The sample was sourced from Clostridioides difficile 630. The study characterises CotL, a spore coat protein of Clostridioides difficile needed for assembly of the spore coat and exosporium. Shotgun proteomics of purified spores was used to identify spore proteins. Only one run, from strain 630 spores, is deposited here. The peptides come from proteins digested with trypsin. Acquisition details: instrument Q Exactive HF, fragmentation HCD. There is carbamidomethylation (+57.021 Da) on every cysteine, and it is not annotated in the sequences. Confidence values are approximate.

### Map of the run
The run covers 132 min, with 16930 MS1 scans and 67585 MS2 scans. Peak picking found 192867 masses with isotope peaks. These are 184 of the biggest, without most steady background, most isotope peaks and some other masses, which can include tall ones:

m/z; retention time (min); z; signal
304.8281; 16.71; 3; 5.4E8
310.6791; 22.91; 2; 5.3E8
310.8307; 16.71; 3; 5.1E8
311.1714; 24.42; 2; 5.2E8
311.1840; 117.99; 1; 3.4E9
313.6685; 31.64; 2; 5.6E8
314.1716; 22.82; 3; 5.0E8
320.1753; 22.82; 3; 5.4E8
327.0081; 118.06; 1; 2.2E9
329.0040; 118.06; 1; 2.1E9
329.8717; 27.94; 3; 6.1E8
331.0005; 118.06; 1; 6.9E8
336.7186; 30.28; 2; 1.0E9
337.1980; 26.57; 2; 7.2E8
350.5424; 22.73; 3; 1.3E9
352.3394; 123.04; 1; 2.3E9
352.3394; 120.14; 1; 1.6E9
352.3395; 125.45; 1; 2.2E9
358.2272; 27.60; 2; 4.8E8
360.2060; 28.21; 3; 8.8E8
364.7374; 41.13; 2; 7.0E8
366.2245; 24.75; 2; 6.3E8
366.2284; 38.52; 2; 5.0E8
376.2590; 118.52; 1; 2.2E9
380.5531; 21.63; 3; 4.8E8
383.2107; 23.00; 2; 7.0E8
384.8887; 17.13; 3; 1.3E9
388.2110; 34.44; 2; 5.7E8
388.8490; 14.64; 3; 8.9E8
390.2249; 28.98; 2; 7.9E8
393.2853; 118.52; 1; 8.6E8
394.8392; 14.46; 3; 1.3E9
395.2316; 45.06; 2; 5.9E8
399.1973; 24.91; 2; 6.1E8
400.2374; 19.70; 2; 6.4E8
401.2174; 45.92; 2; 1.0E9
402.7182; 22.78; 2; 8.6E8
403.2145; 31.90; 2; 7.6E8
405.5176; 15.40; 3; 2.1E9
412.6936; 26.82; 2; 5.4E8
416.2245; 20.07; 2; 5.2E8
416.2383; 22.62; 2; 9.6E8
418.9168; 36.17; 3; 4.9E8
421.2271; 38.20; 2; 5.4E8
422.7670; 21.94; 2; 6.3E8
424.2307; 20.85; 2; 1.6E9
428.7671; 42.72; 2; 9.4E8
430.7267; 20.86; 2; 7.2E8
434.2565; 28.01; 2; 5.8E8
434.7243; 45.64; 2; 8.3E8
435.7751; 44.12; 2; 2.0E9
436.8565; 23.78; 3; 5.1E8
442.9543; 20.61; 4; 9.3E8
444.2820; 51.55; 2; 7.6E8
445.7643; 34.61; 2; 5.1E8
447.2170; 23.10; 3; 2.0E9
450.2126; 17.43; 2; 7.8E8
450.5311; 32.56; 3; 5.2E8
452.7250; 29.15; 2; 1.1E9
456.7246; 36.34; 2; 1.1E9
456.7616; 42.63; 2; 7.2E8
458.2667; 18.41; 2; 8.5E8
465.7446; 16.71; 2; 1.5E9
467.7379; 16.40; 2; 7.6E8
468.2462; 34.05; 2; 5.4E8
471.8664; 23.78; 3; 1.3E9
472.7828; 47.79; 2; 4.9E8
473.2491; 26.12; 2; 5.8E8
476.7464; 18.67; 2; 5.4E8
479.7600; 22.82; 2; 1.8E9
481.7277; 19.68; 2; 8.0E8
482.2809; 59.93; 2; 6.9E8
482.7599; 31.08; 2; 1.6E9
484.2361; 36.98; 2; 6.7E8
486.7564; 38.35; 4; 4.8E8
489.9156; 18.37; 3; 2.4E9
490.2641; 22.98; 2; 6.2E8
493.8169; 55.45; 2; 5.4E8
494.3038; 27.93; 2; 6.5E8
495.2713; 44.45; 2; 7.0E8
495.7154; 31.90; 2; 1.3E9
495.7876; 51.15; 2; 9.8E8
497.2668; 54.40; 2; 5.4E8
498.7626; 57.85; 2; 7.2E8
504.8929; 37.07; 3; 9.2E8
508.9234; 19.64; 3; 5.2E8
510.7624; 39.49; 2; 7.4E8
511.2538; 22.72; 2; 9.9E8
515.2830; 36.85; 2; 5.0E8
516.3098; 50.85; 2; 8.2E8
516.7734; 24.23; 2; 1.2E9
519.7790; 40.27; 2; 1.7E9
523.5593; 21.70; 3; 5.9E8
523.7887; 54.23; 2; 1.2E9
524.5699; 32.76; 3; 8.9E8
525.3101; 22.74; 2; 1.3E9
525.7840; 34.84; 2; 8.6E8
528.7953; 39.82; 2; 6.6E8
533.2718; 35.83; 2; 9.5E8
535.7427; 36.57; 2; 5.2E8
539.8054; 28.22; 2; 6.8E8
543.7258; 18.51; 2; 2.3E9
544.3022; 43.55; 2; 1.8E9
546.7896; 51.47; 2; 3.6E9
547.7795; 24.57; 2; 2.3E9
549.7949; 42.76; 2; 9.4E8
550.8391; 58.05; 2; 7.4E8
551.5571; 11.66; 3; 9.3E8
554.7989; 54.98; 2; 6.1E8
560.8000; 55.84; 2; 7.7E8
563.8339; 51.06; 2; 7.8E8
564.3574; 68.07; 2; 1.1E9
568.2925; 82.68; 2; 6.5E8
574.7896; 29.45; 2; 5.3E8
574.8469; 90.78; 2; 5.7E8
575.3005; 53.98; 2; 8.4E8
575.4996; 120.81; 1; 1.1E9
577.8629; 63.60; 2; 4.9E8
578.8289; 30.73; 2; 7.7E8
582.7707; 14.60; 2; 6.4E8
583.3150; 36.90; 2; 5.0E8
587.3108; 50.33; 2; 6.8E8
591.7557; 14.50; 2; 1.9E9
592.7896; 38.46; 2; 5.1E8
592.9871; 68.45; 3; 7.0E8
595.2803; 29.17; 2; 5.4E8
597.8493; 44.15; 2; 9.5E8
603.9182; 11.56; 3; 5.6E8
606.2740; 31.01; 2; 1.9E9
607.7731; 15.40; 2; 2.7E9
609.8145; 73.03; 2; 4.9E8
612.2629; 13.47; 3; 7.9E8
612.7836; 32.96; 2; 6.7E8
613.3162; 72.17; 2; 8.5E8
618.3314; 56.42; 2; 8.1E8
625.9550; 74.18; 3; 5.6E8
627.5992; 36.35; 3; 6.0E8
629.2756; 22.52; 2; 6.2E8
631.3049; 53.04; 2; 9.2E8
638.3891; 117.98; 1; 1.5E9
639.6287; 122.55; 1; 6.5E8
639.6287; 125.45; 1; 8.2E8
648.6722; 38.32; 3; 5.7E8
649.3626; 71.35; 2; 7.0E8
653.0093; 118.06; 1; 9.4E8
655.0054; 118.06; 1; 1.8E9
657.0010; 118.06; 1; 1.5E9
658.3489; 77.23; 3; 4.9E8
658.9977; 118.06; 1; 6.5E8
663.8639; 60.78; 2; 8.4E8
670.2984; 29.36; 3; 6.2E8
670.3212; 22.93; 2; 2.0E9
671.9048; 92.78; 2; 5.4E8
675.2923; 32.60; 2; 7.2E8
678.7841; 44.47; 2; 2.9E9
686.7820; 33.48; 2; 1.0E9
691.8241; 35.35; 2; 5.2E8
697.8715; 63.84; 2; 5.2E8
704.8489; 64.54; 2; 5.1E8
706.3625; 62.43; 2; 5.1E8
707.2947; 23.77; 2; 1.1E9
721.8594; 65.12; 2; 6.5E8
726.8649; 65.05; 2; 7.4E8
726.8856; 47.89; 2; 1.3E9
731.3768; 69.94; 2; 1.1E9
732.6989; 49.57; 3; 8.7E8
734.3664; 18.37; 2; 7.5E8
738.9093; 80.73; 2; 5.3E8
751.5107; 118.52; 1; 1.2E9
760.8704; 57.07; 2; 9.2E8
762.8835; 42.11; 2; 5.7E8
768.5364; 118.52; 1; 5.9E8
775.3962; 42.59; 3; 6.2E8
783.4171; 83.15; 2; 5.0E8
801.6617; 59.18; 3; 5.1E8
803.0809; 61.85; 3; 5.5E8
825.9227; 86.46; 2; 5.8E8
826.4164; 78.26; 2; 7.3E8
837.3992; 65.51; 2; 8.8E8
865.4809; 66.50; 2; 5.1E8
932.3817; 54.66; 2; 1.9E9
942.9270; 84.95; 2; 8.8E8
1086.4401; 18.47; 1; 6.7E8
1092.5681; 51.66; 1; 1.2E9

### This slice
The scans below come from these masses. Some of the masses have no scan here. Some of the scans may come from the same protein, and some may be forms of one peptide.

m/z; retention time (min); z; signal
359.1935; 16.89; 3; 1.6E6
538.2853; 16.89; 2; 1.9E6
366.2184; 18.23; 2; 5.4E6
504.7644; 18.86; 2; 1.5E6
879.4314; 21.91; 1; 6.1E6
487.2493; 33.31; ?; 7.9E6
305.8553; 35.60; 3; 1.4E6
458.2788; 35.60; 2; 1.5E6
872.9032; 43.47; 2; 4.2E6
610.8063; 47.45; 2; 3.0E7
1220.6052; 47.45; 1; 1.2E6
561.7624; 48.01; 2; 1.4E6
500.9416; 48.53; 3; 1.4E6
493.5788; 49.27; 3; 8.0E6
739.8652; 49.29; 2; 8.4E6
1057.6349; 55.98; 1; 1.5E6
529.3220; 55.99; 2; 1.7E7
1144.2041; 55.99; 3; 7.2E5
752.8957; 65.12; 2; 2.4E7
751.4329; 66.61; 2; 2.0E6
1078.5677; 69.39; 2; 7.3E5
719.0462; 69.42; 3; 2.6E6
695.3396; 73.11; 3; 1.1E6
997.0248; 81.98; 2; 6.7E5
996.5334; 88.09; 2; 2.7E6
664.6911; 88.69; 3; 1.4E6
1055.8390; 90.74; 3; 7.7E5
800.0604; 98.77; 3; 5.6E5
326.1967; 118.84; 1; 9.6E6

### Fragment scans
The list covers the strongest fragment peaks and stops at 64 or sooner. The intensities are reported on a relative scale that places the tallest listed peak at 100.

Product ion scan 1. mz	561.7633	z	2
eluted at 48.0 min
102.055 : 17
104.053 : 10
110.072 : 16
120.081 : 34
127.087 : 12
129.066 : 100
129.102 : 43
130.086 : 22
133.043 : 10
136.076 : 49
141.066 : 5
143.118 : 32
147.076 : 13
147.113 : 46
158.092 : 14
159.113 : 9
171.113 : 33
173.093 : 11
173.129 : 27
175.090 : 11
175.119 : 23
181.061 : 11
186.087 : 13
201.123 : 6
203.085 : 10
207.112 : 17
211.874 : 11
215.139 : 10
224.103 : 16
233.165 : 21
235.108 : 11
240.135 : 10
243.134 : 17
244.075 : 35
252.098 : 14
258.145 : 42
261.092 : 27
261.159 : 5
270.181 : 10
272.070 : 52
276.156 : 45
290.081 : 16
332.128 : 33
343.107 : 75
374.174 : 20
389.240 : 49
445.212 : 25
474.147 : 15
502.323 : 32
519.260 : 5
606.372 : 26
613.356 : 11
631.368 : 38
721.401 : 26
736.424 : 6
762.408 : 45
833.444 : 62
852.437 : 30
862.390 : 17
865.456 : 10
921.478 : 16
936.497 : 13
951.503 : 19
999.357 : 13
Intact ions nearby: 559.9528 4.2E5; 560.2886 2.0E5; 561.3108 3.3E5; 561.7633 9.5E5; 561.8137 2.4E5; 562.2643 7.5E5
Match: ECAMEIIEK
How sure: confident, 99%
Fragment matches: 147.11 y1, 276.16 y2, 389.24 y3, 502.32 y4, 631.37 y5, 762.41 y6, 833.44 y7, 290.08 b2, 129.10 y1-H2O, 130.09 y1-NH3, 258.15 y2-H2O, 613.36 y5-H2O, 272.07 b2-H2O, 343.11 b3-H2O, 474.15 b4-H2O, 102.06 a1, 332.13 int(AME), 374.17 int(MEI), 445.21 int(AMEI), 104.05 imm. M, 133.04 imm. C(cam)

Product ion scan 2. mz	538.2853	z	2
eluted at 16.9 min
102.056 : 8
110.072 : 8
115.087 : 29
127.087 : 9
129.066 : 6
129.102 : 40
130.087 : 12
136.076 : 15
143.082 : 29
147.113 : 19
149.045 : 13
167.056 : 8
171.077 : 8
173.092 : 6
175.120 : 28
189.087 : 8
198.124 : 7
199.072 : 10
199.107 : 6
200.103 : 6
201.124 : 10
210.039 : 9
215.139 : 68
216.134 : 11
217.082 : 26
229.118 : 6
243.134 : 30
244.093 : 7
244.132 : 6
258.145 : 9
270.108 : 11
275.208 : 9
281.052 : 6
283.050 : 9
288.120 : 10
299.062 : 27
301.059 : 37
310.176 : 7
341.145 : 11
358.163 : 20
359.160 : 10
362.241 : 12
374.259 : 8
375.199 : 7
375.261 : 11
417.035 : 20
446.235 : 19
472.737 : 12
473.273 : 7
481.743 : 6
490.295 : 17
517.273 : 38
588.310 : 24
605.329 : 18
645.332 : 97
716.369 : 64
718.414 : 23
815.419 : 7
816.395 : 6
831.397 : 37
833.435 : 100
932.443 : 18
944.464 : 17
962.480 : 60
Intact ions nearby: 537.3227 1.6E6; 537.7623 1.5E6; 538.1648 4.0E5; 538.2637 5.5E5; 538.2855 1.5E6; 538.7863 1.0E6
Match: IEDLDQSKK
How sure: confident, 99%
Fragment matches: 147.11 y1, 275.21 y2, 362.24 y3, 490.30 y4, 605.33 y5, 718.41 y6, 833.44 y7, 962.48 y8, 481.74 y8²⁺, 243.13 b2, 358.16 b3, 129.10 y1-H2O, 130.09 y1-NH3, 473.27 y4-NH3, 815.42 y7-H2O, 944.46 y8-H2O, 472.74 y8-H2O²⁺, 215.14 a2, 102.06 imm. E

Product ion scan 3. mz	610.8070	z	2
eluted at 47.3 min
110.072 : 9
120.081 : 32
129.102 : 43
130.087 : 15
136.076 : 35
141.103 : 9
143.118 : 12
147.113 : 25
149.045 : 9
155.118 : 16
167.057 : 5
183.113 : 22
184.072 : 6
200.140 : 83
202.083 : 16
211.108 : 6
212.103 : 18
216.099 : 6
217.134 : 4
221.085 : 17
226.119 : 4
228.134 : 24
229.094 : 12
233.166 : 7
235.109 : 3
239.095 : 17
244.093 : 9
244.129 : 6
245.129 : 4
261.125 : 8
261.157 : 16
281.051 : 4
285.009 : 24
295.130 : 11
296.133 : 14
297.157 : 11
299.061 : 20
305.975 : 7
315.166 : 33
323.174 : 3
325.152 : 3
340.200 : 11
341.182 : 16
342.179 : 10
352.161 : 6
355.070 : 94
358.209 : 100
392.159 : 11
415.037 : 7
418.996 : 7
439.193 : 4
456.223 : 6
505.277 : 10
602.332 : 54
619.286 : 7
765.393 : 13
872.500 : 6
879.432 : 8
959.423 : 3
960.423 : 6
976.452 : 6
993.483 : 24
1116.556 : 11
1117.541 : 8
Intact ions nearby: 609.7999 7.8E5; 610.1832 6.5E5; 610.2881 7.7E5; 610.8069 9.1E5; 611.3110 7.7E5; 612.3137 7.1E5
Match: NLNNYPFPNK
How sure: confident, 99%
Fragment matches: 147.11 y1, 261.16 y2, 358.21 y3, 505.28 y4, 602.33 y5, 765.39 y6, 879.43 y7, 993.48 y8, 228.13 b2, 342.18 b3, 456.22 b4, 619.29 b5, 129.10 y1-H2O, 130.09 y1-NH3, 244.13 y2-NH3, 340.20 y3-H2O, 341.18 y3-NH3, 976.45 y8-NH3, 211.11 b2-NH3, 325.15 b3-NH3, 439.19 b4-NH3, 200.14 a2, 212.10 int(PN), 217.13 int(PF-CO), 229.09 int(NN), 245.13 int(PF), 261.13 int(YP), 392.16 int(NNY), 120.08 imm. F, 136.08 imm. Y

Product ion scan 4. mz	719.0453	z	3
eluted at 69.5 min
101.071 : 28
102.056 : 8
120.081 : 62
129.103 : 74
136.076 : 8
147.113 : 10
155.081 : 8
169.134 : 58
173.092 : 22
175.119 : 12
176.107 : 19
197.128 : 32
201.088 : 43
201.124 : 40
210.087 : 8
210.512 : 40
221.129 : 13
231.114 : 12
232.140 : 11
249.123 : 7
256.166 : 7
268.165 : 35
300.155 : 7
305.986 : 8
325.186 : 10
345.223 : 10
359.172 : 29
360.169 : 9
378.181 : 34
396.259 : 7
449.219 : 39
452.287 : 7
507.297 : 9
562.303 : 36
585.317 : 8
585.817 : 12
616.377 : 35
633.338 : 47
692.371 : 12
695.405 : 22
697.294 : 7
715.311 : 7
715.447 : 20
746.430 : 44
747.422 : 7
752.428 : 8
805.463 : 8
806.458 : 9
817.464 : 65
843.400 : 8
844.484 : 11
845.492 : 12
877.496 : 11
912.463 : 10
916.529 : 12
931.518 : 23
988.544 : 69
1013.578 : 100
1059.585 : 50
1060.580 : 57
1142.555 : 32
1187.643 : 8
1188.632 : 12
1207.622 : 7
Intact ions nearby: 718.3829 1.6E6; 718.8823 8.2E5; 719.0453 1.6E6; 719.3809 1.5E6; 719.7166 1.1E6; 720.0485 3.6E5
Match: AEVKPAVGCTEPVALALACAK
How sure: confident, 99%
Fragment matches: 147.11 y1, 378.18 y3, 449.22 y4, 562.30 y5, 633.34 y6, 746.43 y7, 817.46 y8, 916.53 y9, 1013.58 y10, 507.30 y10²⁺, 201.09 b2, 300.16 b3, 695.41 b7, 752.43 b8, 912.46 b9, 1142.56 b11, 129.10 y1-H2O, 201.12 y2-NH3, 360.17 y3-H2O, 173.09 a2, 256.17 int(ALA), 268.17 int(PAV), 325.19 int(PAVG), 396.26 int(VKPA), 452.29 int(PVALA), 102.06 imm. E

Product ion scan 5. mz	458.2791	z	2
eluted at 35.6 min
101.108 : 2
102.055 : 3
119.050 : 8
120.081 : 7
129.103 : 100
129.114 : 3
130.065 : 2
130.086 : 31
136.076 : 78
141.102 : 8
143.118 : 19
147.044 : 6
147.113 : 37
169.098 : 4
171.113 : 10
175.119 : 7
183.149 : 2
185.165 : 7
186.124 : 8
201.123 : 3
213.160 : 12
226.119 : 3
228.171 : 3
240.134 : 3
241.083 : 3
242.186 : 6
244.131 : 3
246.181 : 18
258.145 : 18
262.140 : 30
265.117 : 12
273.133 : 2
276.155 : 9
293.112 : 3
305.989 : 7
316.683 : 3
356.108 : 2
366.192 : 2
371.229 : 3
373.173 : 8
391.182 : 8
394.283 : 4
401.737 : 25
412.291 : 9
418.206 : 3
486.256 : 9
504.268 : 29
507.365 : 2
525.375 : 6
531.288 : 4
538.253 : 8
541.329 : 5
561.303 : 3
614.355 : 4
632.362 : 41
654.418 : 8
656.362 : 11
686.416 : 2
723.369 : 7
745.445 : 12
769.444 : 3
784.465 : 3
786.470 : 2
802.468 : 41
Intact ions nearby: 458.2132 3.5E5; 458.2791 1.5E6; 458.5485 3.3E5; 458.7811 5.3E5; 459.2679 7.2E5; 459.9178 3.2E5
Match: LGIKLEDK
How sure: confident, 99%
Fragment matches: 147.11 y1, 262.14 y2, 391.18 y3, 504.27 y4, 632.36 y5, 316.68 y5²⁺, 745.45 y6, 802.47 y7, 401.74 y7²⁺, 171.11 b2, 412.29 b4, 525.38 b5, 654.42 b6, 769.44 b7, 129.10 y1-H2O, 130.09 y1-NH3, 244.13 y2-H2O, 373.17 y3-H2O, 486.26 y4-H2O, 614.36 y5-H2O, 394.28 b4-H2O, 507.37 b5-H2O, 143.12 a2, 242.19 int(IK), 371.23 int(KLE), 101.11 imm. K, 102.06 imm. E

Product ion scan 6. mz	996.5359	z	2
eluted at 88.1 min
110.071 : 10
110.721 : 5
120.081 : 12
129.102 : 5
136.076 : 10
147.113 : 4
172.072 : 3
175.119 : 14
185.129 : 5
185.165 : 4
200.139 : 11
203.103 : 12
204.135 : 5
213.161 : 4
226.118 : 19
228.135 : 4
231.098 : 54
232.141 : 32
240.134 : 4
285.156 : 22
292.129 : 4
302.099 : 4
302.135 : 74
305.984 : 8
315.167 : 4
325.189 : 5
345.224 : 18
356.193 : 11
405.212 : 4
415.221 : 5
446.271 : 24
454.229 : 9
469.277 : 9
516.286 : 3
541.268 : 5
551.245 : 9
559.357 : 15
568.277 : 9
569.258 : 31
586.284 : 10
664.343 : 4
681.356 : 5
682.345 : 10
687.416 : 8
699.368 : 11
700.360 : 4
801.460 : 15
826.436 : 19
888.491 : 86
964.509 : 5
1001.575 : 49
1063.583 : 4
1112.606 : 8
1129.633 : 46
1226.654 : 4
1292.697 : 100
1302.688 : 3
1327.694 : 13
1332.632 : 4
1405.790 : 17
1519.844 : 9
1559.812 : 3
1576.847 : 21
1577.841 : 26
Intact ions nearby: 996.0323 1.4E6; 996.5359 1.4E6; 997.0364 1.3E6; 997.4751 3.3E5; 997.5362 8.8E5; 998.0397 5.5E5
Match: TEALGNIYQISNQLTLGR isolated at M+1
How sure: confident, 99%
Fragment matches: 175.12 y1, 232.14 y2, 345.22 y3, 446.27 y4, 559.36 y5, 687.42 y6, 801.46 y7, 888.49 y8, 1001.58 y9, 1129.63 y10, 1292.70 y11, 1405.79 y12, 1576.85 y14, 231.10 b2, 302.14 b3, 415.22 b4, 586.28 b6, 699.37 b7, 1112.61 y10-NH3, 1559.81 y14-NH3, 454.23 b5-H2O, 568.28 b6-H2O, 569.26 b6-NH3, 681.36 b7-H2O, 682.35 b7-NH3, 203.10 a2, 172.07 int(GN), 185.13 int(AL), 200.14 int(NI-CO), 228.14 int(NI), 285.16 int(LGN), 292.13 int(YQ), 315.17 int(ISN), 356.19 int(NQL), 405.21 int(IYQ), 136.08 imm. Y, 1577.84 y14+i

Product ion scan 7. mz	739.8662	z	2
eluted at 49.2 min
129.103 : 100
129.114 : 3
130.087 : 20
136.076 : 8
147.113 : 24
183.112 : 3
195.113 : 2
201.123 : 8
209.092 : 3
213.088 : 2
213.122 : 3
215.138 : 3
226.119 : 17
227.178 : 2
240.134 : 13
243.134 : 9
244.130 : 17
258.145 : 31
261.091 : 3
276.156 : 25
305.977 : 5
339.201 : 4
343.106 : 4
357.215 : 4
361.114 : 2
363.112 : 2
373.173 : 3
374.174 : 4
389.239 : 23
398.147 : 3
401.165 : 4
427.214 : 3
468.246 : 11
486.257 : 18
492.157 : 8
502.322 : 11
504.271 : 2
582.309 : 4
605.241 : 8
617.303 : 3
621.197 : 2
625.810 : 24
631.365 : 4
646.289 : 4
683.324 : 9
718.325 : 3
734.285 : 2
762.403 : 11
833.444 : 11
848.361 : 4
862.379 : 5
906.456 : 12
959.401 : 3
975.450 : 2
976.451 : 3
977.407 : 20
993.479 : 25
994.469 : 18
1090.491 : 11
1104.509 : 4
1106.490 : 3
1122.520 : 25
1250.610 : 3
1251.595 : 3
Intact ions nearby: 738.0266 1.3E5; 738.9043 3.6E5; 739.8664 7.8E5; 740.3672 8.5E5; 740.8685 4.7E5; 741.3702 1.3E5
Against scan 1, this peptide measures about 356.21 Da heavier. Shared peaks include scan 1's y1, y2, y3, y4, y5, y6 and y7. Moved by the same mass: scan 1's b2 to 646.29 (b5 here).
Match: LDKECAMEIIEK
How sure: confident, 99%
Fragment matches: 147.11 y1, 276.16 y2, 389.24 y3, 502.32 y4, 631.37 y5, 762.40 y6, 833.44 y7, 993.48 y8, 1122.52 y9, 1250.61 y10, 625.81 y10²⁺, 683.32 y11²⁺, 357.22 b3, 486.26 b4, 646.29 b5, 848.36 b7, 977.41 b8, 1090.49 b9, 129.10 y1-H2O, 130.09 y1-NH3, 258.15 y2-H2O, 976.45 y8-NH3, 1104.51 y9-H2O, 617.30 y10-NH3²⁺, 339.20 b3-H2O, 468.25 b4-H2O, 959.40 b8-H2O, 201.12 a2, 215.14 int(EI-CO), 243.13 int(EI), 244.13 int(DK), 261.09 int(ME), 373.17 int(DKE), 374.17 int(MEI), 492.16 int(ECAM)

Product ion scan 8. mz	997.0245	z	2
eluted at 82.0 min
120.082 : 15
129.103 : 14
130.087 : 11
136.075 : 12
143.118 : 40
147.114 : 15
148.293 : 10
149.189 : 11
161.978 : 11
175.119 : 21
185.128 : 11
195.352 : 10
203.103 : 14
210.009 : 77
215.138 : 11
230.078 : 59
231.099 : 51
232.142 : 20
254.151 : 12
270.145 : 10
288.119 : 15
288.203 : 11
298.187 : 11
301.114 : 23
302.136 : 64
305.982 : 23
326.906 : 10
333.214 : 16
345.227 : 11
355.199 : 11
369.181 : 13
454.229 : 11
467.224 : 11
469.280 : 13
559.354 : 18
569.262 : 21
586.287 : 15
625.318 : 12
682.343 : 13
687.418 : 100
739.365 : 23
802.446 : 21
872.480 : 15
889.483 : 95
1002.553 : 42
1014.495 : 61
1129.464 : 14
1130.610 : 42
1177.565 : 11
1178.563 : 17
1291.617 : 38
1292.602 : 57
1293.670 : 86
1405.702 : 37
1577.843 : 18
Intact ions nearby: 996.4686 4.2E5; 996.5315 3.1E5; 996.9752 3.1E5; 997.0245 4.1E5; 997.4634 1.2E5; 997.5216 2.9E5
Match: TEALGNIYQISN(+0.98)QLTLGR isolated at M+1
How sure: fairly confident, 85%
Fragment matches: 175.12 y1, 232.14 y2, 345.23 y3, 559.35 y5, 687.42 y6, 802.45 y7, 889.48 y8, 1002.55 y9, 1130.61 y10, 1293.67 y11, 1577.84 y14, 231.10 b2, 302.14 b3, 586.29 b6, 872.48 y16-H2O²⁺, 454.23 b5-H2O, 569.26 b6-NH3, 682.34 b7-NH3, 203.10 a2, 185.13 int(AL), 215.14 int(LT), 136.08 imm. Y

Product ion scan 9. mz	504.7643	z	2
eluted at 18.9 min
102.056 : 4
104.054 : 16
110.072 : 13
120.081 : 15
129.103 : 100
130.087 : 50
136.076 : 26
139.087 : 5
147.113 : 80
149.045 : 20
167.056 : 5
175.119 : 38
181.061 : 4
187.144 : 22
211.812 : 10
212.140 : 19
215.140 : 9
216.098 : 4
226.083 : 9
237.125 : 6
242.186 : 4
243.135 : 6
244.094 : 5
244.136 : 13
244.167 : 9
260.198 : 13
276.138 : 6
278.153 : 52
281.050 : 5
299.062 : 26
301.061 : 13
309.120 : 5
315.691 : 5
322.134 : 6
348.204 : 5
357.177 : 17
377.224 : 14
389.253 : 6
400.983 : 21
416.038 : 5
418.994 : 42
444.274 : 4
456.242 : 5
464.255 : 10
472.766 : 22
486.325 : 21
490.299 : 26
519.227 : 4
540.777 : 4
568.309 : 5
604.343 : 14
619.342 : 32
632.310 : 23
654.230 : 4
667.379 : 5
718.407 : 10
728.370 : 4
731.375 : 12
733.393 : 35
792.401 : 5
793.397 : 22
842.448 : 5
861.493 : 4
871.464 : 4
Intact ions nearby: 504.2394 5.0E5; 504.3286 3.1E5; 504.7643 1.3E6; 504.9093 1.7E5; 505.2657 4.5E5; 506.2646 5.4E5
Match: M(+15.99)KENIVMK
How sure: confident, 99%
Fragment matches: 147.11 y1, 278.15 y2, 377.22 y3, 490.30 y4, 604.34 y5, 733.39 y6, 861.49 y7, 276.14 b2, 519.23 b4, 632.31 b5, 731.38 b6, 129.10 y1-H2O, 130.09 y1-NH3, 212.14 b2-CH4SO, 568.31 b5-CH4SO, 667.38 b6-CH4SO, 472.77 precursor-CH4SO²⁺, 357.18 int(ENI), 102.06 imm. E, 104.05 imm. M

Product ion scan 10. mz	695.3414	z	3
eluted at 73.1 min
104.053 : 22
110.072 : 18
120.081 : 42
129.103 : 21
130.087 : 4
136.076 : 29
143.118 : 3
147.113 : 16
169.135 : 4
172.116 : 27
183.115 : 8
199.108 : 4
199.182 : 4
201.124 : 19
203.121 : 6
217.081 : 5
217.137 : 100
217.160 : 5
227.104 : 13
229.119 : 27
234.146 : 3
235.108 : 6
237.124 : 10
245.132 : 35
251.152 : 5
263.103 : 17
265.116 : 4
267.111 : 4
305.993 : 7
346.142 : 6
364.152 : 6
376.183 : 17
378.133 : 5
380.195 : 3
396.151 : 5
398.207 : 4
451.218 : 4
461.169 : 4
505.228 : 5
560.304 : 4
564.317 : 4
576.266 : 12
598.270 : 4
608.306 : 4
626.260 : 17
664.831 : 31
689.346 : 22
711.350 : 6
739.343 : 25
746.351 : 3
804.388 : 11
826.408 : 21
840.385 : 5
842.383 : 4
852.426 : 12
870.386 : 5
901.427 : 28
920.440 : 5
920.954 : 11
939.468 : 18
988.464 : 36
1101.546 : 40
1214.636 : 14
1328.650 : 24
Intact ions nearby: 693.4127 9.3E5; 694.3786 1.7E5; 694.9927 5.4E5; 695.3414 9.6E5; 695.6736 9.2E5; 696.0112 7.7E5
Match: MLMVEEHIISPDLAENDK
How sure: confident, 99%
Fragment matches: 147.11 y1, 376.18 y3, 505.23 y4, 576.27 y5, 689.35 y6, 804.39 y7, 901.43 y8, 451.22 y8²⁺, 988.46 y9, 1101.55 y10, 1214.64 y11, 920.44 y16²⁺, 245.13 b2, 870.39 b7, 129.10 y1-H2O, 130.09 y1-NH3, 217.14 a2, 183.12 int(IS-H2O), 201.12 int(IS), 229.12 int(VE), 251.15 int(HI), 267.11 int(EH), 380.20 int(EHI), 396.15 int(EEH), 104.05 imm. M, 110.07 imm. H

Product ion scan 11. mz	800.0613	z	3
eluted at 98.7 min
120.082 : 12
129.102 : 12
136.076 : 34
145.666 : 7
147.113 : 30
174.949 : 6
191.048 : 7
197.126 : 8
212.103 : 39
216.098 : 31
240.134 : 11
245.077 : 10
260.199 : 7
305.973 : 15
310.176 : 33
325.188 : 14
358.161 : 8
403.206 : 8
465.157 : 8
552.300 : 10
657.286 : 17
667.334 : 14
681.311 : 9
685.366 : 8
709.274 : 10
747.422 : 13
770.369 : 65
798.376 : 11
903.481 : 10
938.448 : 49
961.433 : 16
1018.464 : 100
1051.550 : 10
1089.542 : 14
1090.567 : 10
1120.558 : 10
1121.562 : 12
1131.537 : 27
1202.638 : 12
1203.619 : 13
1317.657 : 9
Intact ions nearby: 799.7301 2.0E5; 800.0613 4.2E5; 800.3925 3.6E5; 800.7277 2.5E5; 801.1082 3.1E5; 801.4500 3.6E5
Match: ASVMMHLPALSQLGYMDELYK isolated at M+1
How sure: confident, 99%
Fragment matches: 147.11 y1, 310.18 y2, 552.30 y4, 667.33 y5, 798.38 y6, 961.43 y7, 1018.46 y8, 1131.54 y9, 657.29 b6, 770.37 b7, 938.45 b9, 1051.55 b10, 129.10 y1-H2O, 240.13 b3-H2O, 1120.56 b11-H2O, 216.10 int(SQ), 245.08 int(DE), 358.16 int(DEL), 136.08 imm. Y, 1121.56 b11-H2O+i

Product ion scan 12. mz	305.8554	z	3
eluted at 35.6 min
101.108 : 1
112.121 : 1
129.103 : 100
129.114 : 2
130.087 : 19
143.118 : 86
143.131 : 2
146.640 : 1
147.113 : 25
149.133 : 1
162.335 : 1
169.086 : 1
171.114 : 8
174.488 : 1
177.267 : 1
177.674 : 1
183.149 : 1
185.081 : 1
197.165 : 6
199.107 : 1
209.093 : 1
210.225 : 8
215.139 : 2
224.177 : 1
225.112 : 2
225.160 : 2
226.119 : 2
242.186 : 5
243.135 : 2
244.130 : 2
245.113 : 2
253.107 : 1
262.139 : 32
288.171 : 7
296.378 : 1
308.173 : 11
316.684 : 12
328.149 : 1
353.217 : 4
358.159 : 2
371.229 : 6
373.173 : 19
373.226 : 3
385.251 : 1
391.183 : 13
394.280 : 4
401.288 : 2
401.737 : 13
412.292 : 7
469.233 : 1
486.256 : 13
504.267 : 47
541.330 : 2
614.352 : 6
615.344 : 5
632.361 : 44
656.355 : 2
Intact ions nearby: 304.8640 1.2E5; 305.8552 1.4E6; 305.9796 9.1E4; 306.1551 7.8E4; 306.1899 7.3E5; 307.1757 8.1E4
Same neutral mass as scan 5, in a different charge state and at about the same time. The peaks in common include scan 5's b4, y1, y2, y3, y4, y5, y5²⁺ and y7²⁺.
Match: LGIKLEDK
How sure: confident, 99%
Fragment matches: 147.11 y1, 262.14 y2, 391.18 y3, 504.27 y4, 632.36 y5, 316.68 y5²⁺, 373.23 y6²⁺, 401.74 y7²⁺, 171.11 b2, 412.29 b4, 129.10 y1-H2O, 130.09 y1-NH3, 244.13 y2-H2O, 245.11 y2-NH3, 373.17 y3-H2O, 486.26 y4-H2O, 614.35 y5-H2O, 308.17 y5-NH3²⁺, 394.28 b4-H2O, 143.12 a2, 215.14 int(LE-CO), 242.19 int(IK), 243.14 int(LE), 353.22 int(KLE-H2O), 358.16 int(LED), 371.23 int(KLE), 101.11 imm. K

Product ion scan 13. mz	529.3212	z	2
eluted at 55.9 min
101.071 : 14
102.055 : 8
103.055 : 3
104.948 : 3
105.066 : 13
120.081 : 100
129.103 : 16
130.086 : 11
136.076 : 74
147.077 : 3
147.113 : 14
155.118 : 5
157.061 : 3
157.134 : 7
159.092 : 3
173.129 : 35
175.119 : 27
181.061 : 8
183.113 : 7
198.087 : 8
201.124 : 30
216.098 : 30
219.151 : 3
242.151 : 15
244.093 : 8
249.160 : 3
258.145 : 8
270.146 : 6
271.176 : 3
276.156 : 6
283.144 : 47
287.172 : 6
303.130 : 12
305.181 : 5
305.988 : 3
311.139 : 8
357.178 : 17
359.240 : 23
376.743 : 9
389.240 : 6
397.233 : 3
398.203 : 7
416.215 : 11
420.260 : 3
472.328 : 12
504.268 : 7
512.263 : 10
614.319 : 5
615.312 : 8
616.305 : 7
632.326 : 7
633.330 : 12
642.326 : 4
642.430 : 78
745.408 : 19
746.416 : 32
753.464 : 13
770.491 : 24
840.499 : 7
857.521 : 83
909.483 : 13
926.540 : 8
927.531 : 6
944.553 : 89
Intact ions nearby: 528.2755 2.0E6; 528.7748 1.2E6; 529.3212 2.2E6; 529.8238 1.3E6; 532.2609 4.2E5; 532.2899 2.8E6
Match: ISSQIGIAIR
How sure: confident, 99%
Fragment matches: 175.12 y1, 359.24 y3, 472.33 y4, 642.43 y6, 770.49 y7, 857.52 y8, 944.55 y9, 201.12 b2, 416.22 b4, 271.18 y2-NH3, 753.46 y7-NH3, 840.50 y8-NH3, 420.26 y8-H2O²⁺, 926.54 y9-H2O, 927.53 y9-NH3, 183.11 b2-H2O, 270.15 b3-H2O, 398.20 b4-H2O, 173.13 a2, 198.09 int(SQ-H2O), 216.10 int(SQ), 242.15 int(QI), 303.13 int(SSQ), 101.07 imm. Q
Probable second peptide in the scan: FYIQDIEK (2+, m/z 528.27): 147.11 y1, 276.16 y2, 311.14 b2, 389.24 y3, 504.27 y4, 632.33 y5, 745.41 y6

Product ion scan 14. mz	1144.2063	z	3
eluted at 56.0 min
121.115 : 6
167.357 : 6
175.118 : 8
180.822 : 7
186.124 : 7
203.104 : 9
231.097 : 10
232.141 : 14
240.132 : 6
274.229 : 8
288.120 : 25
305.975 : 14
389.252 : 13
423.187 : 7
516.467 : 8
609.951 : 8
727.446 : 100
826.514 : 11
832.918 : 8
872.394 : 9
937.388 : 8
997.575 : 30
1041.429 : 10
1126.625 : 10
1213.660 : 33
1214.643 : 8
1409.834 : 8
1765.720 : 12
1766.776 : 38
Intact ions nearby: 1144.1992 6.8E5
Match: not identified

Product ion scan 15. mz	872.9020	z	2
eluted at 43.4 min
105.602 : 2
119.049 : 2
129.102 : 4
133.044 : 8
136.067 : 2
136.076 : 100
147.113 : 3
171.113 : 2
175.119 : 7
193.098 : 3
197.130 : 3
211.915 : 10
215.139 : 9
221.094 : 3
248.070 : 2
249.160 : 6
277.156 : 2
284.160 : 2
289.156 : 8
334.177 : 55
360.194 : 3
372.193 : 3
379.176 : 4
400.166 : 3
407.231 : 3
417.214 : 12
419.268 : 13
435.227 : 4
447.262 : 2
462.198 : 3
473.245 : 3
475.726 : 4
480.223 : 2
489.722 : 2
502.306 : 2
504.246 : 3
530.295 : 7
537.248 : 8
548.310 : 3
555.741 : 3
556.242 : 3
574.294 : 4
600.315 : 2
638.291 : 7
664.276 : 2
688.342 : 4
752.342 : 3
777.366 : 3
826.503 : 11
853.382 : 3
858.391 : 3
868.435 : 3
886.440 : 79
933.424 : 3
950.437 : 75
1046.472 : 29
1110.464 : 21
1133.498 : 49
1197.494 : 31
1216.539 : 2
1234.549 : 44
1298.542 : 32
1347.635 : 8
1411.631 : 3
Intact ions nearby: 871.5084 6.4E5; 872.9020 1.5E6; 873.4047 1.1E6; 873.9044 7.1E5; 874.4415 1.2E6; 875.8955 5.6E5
Match: LGYLTSCPTNTGTGM(+15.99)R
How sure: confident, 99%
Fragment matches: 175.12 y1, 379.18 y3, 480.22 y4, 537.25 y5, 638.29 y6, 752.34 y7, 853.38 y8, 950.44 y9, 475.73 y9²⁺, 1110.46 y10, 555.74 y10²⁺, 1197.49 y11, 1298.54 y12, 1411.63 y13, 171.11 b2, 334.18 b3, 447.26 b4, 548.31 b5, 473.25 y5-CH4SO, 574.29 y6-CH4SO, 688.34 y7-CH4SO, 886.44 y9-CH4SO, 933.42 y9-NH3, 1046.47 y10-CH4SO, 1133.50 y11-CH4SO, 1234.55 y12-CH4SO, 1347.64 y13-CH4SO, 530.30 b5-H2O, 777.37 b7-H2O, 419.27 a4, 193.10 int(GY-CO), 197.13 int(LT-H2O), 215.14 int(LT), 221.09 int(GY), 248.07 int(SC), 249.16 int(YL-CO), 277.16 int(YL), 435.23 int(GYLT), 133.04 imm. C(cam), 136.08 imm. Y, 556.24 y10²⁺+i

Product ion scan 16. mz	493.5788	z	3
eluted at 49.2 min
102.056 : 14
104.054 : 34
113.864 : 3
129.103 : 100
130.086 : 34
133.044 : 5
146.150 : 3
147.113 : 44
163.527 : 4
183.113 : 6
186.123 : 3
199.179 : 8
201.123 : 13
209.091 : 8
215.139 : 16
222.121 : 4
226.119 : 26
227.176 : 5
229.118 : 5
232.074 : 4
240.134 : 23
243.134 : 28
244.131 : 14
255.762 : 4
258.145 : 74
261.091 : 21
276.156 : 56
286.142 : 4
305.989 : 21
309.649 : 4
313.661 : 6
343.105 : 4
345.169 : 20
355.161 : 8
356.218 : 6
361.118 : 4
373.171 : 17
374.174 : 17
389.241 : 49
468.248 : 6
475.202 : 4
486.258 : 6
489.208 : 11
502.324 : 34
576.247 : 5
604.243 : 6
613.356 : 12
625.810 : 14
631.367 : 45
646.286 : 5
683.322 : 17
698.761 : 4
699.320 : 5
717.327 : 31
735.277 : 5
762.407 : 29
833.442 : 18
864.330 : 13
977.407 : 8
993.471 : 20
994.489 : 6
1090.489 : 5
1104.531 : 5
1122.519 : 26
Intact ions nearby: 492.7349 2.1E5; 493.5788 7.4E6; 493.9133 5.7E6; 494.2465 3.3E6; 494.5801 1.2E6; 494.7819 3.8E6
The same neutral mass as scan 7, at another charge and at about the same time. The peaks in common include that scan's y4, y5, y6, y7, y8, y9, y10²⁺ and y11²⁺.
Match: LDKECAMEIIEK
How sure: confident, 99%
Fragment matches: 147.11 y1, 276.16 y2, 389.24 y3, 502.32 y4, 631.37 y5, 762.41 y6, 833.44 y7, 993.47 y8, 1122.52 y9, 625.81 y10²⁺, 683.32 y11²⁺, 229.12 b2, 486.26 b4, 646.29 b5, 717.33 b6, 977.41 b8, 489.21 b8²⁺, 1090.49 b9, 129.10 y1-H2O, 130.09 y1-NH3, 258.15 y2-H2O, 613.36 y5-H2O, 468.25 b4-H2O, 699.32 b6-H2O, 201.12 a2, 199.18 int(II-CO), 215.14 int(EI-CO), 227.18 int(II), 232.07 int(CA), 243.13 int(EI), 244.13 int(DK), 261.09 int(ME), 343.11 int(ECA-H2O), 355.16 int(DKE-H2O), 356.22 int(EII), 361.12 int(ECA), 373.17 int(DKE), 374.17 int(MEI), 102.06 imm. E, 104.05 imm. M, 133.04 imm. C(cam)

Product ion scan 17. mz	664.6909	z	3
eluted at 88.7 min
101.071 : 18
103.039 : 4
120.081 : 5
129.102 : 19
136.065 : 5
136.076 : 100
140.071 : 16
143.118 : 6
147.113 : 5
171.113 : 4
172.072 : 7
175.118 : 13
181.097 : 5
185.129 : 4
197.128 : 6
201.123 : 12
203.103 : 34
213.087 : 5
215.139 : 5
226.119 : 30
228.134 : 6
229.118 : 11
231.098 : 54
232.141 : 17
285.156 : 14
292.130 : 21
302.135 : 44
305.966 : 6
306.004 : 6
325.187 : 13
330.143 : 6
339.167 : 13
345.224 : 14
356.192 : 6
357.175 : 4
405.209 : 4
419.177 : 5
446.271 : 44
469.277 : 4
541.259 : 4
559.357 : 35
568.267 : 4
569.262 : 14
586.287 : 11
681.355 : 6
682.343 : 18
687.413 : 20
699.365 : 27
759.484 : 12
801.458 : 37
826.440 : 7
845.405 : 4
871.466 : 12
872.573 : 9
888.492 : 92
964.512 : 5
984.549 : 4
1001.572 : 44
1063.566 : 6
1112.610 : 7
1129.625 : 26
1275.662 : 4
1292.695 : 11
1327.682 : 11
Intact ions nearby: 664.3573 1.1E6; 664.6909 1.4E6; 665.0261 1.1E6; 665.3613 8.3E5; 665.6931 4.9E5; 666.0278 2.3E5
Match: TEALGNIYQISNQLTLGR isolated at M+1
How sure: confident, 99%
Fragment matches: 175.12 y1, 232.14 y2, 345.22 y3, 446.27 y4, 559.36 y5, 687.41 y6, 801.46 y7, 888.49 y8, 1001.57 y9, 1129.63 y10, 1292.70 y11, 231.10 b2, 302.14 b3, 586.29 b6, 699.37 b7, 871.47 y8-NH3, 984.55 y9-NH3, 1112.61 y10-NH3, 1275.66 y11-NH3, 213.09 b2-H2O, 568.27 b6-H2O, 569.26 b6-NH3, 681.36 b7-H2O, 682.34 b7-NH3, 845.41 b8-NH3, 203.10 a2, 143.12 int(LG-CO), 171.11 int(LG), 172.07 int(GN), 185.13 int(AL), 197.13 int(LT-H2O), 201.12 int(IS), 215.14 int(LT), 228.13 int(NI), 285.16 int(LGN), 292.13 int(YQ), 330.14 int(SNQ), 356.19 int(NQL), 101.07 imm. Q, 136.08 imm. Y

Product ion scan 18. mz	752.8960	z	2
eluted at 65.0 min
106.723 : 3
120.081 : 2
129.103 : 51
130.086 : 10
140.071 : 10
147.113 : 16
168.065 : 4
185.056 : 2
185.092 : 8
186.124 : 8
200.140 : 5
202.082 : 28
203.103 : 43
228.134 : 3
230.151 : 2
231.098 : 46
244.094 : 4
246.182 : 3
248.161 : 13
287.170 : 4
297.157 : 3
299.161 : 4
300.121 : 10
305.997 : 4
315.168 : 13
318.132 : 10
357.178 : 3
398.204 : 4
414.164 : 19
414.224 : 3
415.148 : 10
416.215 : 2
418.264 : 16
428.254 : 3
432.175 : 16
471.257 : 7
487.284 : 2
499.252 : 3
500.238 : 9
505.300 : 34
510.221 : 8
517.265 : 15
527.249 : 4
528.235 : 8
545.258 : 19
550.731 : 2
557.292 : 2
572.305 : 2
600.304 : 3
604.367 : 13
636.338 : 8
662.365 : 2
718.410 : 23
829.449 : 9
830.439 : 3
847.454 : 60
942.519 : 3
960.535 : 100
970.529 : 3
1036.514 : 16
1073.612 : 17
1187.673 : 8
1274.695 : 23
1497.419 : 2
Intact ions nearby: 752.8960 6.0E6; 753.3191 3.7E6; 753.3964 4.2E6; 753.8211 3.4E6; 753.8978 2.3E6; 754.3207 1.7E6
Match: TESNIIENVSGLTK
How sure: confident, 99%
Fragment matches: 147.11 y1, 248.16 y2, 418.26 y4, 505.30 y5, 604.37 y6, 718.41 y7, 847.45 y8, 960.54 y9, 1073.61 y10, 1187.67 y11, 1274.70 y12, 231.10 b2, 318.13 b3, 432.18 b4, 545.26 b5, 129.10 y1-H2O, 130.09 y1-NH3, 230.15 y2-H2O, 487.28 y5-H2O, 829.45 y8-H2O, 942.52 y9-H2O, 300.12 b3-H2O, 414.16 b4-H2O, 415.15 b4-NH3, 527.25 b5-H2O, 528.24 b5-NH3, 203.10 a2, 517.27 a5, 200.14 int(NI-CO), 202.08 int(SN), 228.13 int(NI), 244.09 int(EN), 297.16 int(SNI-H2O), 315.17 int(SNI), 357.18 int(IEN), 428.25 int(SNII)

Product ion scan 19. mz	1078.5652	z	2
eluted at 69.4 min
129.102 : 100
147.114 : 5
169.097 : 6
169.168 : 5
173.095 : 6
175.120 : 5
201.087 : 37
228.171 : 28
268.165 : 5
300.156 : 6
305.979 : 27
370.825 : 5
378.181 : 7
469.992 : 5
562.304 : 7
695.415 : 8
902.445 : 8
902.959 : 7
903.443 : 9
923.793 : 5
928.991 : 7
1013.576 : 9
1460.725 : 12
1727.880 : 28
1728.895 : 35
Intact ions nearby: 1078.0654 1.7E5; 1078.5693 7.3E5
Match: AEVKPAVGCTEPVALALACAK isolated at M+1
How sure: fairly confident, 90%
Fragment matches: 147.11 y1, 378.18 y3, 562.30 y5, 1013.58 y10, 1460.73 y14, 1727.88 y17, 201.09 b2, 300.16 b3, 695.42 b7, 129.10 y1-H2O, 173.10 a2, 268.17 int(PAV), 1728.90 y17+i

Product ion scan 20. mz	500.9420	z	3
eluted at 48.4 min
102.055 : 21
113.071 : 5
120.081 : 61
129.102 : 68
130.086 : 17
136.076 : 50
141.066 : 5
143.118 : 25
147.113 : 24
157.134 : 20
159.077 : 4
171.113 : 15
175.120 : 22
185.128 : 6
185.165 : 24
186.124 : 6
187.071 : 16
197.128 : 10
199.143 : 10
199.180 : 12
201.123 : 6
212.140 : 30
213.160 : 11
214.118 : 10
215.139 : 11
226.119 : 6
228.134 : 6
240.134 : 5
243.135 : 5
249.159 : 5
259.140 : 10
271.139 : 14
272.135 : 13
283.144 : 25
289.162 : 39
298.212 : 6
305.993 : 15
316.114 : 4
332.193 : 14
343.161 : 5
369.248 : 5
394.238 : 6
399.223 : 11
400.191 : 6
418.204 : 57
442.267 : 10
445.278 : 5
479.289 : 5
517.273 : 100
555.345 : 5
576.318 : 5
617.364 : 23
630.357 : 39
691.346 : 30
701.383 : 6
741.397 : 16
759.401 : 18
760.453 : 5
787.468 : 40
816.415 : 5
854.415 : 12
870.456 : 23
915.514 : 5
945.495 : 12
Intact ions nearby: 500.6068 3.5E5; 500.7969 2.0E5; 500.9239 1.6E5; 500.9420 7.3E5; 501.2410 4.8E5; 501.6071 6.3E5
Match: AKELLGEEIVENR isolated at M+1
How sure: confident, 98%
Fragment matches: 175.12 y1, 289.16 y2, 418.20 y3, 517.27 y4, 259.14 y4²⁺, 630.36 y5, 759.40 y6, 442.27 b4, 555.35 b5, 870.46 b8, 272.14 y2-NH3, 400.19 y3-H2O, 741.40 y6-H2O, 316.11 int(GEE), 343.16 int(VEN), 102.06 imm. E

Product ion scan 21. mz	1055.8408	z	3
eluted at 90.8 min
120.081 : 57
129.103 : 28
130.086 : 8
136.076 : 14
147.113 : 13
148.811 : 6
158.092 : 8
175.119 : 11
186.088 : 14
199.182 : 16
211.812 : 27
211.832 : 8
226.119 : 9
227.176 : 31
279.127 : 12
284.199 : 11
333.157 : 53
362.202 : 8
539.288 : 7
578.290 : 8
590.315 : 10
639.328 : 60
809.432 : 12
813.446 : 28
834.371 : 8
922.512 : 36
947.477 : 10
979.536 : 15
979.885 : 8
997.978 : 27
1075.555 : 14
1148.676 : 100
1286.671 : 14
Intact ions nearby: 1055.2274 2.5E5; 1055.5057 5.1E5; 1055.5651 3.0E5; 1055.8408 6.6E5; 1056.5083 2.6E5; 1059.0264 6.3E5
Match: NAFINSNLEQKEEFDFYKIEDLDQSK isolated at M+1
How sure: fairly confident, 85%
Fragment matches: 147.11 y1, 362.20 y3, 590.32 y5, 834.37 y7, 947.48 y8, 1075.56 y9, 186.09 b2, 333.16 b3, 129.10 y1-H2O, 130.09 y1-NH3, 158.09 a2, 120.08 imm. F, 136.08 imm. Y

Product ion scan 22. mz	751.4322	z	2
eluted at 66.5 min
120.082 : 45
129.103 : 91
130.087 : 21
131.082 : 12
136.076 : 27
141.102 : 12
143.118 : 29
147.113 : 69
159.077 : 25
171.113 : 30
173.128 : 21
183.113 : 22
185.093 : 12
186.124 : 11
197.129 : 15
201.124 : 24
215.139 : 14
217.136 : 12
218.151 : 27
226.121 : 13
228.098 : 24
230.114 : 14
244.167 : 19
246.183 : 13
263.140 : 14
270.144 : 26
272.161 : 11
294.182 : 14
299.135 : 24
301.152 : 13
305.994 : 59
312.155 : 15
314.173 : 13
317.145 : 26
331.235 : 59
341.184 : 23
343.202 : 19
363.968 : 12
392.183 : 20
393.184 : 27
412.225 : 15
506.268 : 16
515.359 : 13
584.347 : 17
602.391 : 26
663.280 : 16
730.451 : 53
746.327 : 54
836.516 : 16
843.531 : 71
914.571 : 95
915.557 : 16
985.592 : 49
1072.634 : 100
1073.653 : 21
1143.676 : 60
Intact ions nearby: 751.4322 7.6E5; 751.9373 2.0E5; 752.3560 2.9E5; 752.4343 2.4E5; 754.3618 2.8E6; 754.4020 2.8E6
Match: LSSAASAAIQSAIIAK
How sure: confident, 99%
Fragment matches: 147.11 y1, 218.15 y2, 331.24 y3, 515.36 y5, 602.39 y6, 730.45 y7, 843.53 y8, 914.57 y9, 985.59 y10, 1072.63 y11, 1143.68 y12, 201.12 b2, 129.10 y1-H2O, 130.09 y1-NH3, 183.11 b2-H2O, 270.14 b3-H2O, 341.18 b4-H2O, 412.23 b5-H2O, 173.13 a2, 131.08 int(SA-CO), 159.08 int(SA), 230.11 int(SAA), 272.16 int(SAI), 301.15 int(AASA), 317.15 int(SSAA)

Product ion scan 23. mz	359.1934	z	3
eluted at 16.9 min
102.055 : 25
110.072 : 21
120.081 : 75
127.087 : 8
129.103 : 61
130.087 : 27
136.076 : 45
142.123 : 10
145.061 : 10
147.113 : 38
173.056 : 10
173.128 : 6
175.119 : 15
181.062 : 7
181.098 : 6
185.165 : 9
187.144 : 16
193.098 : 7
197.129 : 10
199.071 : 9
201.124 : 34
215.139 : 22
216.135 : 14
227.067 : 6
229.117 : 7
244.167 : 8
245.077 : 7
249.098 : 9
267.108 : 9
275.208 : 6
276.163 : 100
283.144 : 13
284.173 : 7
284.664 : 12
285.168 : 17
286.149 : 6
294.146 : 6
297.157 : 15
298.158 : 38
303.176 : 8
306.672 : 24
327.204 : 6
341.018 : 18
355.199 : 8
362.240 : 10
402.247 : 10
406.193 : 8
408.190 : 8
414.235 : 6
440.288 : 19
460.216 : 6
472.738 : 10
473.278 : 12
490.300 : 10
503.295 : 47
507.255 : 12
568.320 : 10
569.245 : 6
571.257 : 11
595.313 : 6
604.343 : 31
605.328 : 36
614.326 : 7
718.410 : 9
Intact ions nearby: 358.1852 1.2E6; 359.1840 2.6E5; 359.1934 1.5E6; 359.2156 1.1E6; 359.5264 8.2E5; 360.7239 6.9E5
The same neutral mass as scan 2, in a different charge state and at about the same time. Recurring here: scan 2's y1, y2, y3, y4, y5 and y6.
Match: IEDLDQSKK
How sure: confident, 99%
Fragment matches: 147.11 y1, 275.21 y2, 362.24 y3, 490.30 y4, 605.33 y5, 718.41 y6, 129.10 y1-H2O, 130.09 y1-NH3, 472.74 y8-H2O²⁺, 215.14 a2, 102.06 imm. E

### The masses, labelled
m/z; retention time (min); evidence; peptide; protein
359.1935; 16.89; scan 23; IEDLDQSKK; mcsB
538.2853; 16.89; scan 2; IEDLDQSKK; mcsB
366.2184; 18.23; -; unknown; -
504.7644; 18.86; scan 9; M(+15.99)KENIVMK; mcsB
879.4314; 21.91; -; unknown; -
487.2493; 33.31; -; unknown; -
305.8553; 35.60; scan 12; LGIKLEDK; mcsB
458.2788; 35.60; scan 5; LGIKLEDK; mcsB
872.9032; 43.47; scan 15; LGYLTSCPTNTGTGM(+15.99)R; mcsB
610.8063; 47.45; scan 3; NLNNYPFPNK; mcsB
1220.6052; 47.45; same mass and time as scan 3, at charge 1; NLNNYPFPNK; mcsB
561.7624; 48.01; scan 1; ECAMEIIEK; mcsB
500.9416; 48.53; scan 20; AKELLGEEIVENR isolated at M+1; CD630_32320
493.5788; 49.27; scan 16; LDKECAMEIIEK; mcsB
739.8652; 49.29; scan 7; LDKECAMEIIEK; mcsB
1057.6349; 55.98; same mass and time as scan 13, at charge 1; ISSQIGIAIR; mcsB
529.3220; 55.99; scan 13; ISSQIGIAIR; mcsB
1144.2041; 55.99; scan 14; unknown; -
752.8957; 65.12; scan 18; TESNIIENVSGLTK; mcsB
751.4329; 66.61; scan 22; LSSAASAAIQSAIIAK; CD630_32320
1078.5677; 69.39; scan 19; AEVKPAVGCTEPVALALACAK isolated at M+1; CD630_32320
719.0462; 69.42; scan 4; AEVKPAVGCTEPVALALACAK; CD630_32320
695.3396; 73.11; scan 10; MLMVEEHIISPDLAENDK; mcsB
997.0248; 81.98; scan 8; TEALGNIYQISN(+0.98)QLTLGR isolated at M+1; mcsB
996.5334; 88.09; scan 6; TEALGNIYQISNQLTLGR isolated at M+1; mcsB
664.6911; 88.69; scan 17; TEALGNIYQISNQLTLGR isolated at M+1; mcsB
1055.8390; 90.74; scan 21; NAFINSNLEQKEEFDFYKIEDLDQSK isolated at M+1; mcsB
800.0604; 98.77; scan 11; ASVMMHLPALSQLGYMDELYK isolated at M+1; mcsB
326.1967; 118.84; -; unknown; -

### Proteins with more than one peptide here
- Scans 1, 2, 3, 5, 6, 7, 8, 9, 10, 11, 12, 13, 15, 16, 17, 18, 21 and 23: 13 peptides of Protein-arginine kinase (mcsB, Q18CB0). These scans cover residues 1-8, 16-37, 40-84, 142-188, 195-226 and 243-250 of its 341 residues.
- Scans 4, 19, 20 and 22: 3 peptides of UPF0597 protein CD630_32320 (CD630_32320, Q17ZX7). These scans cover residues 6-39 and 363-378 of its 427 residues.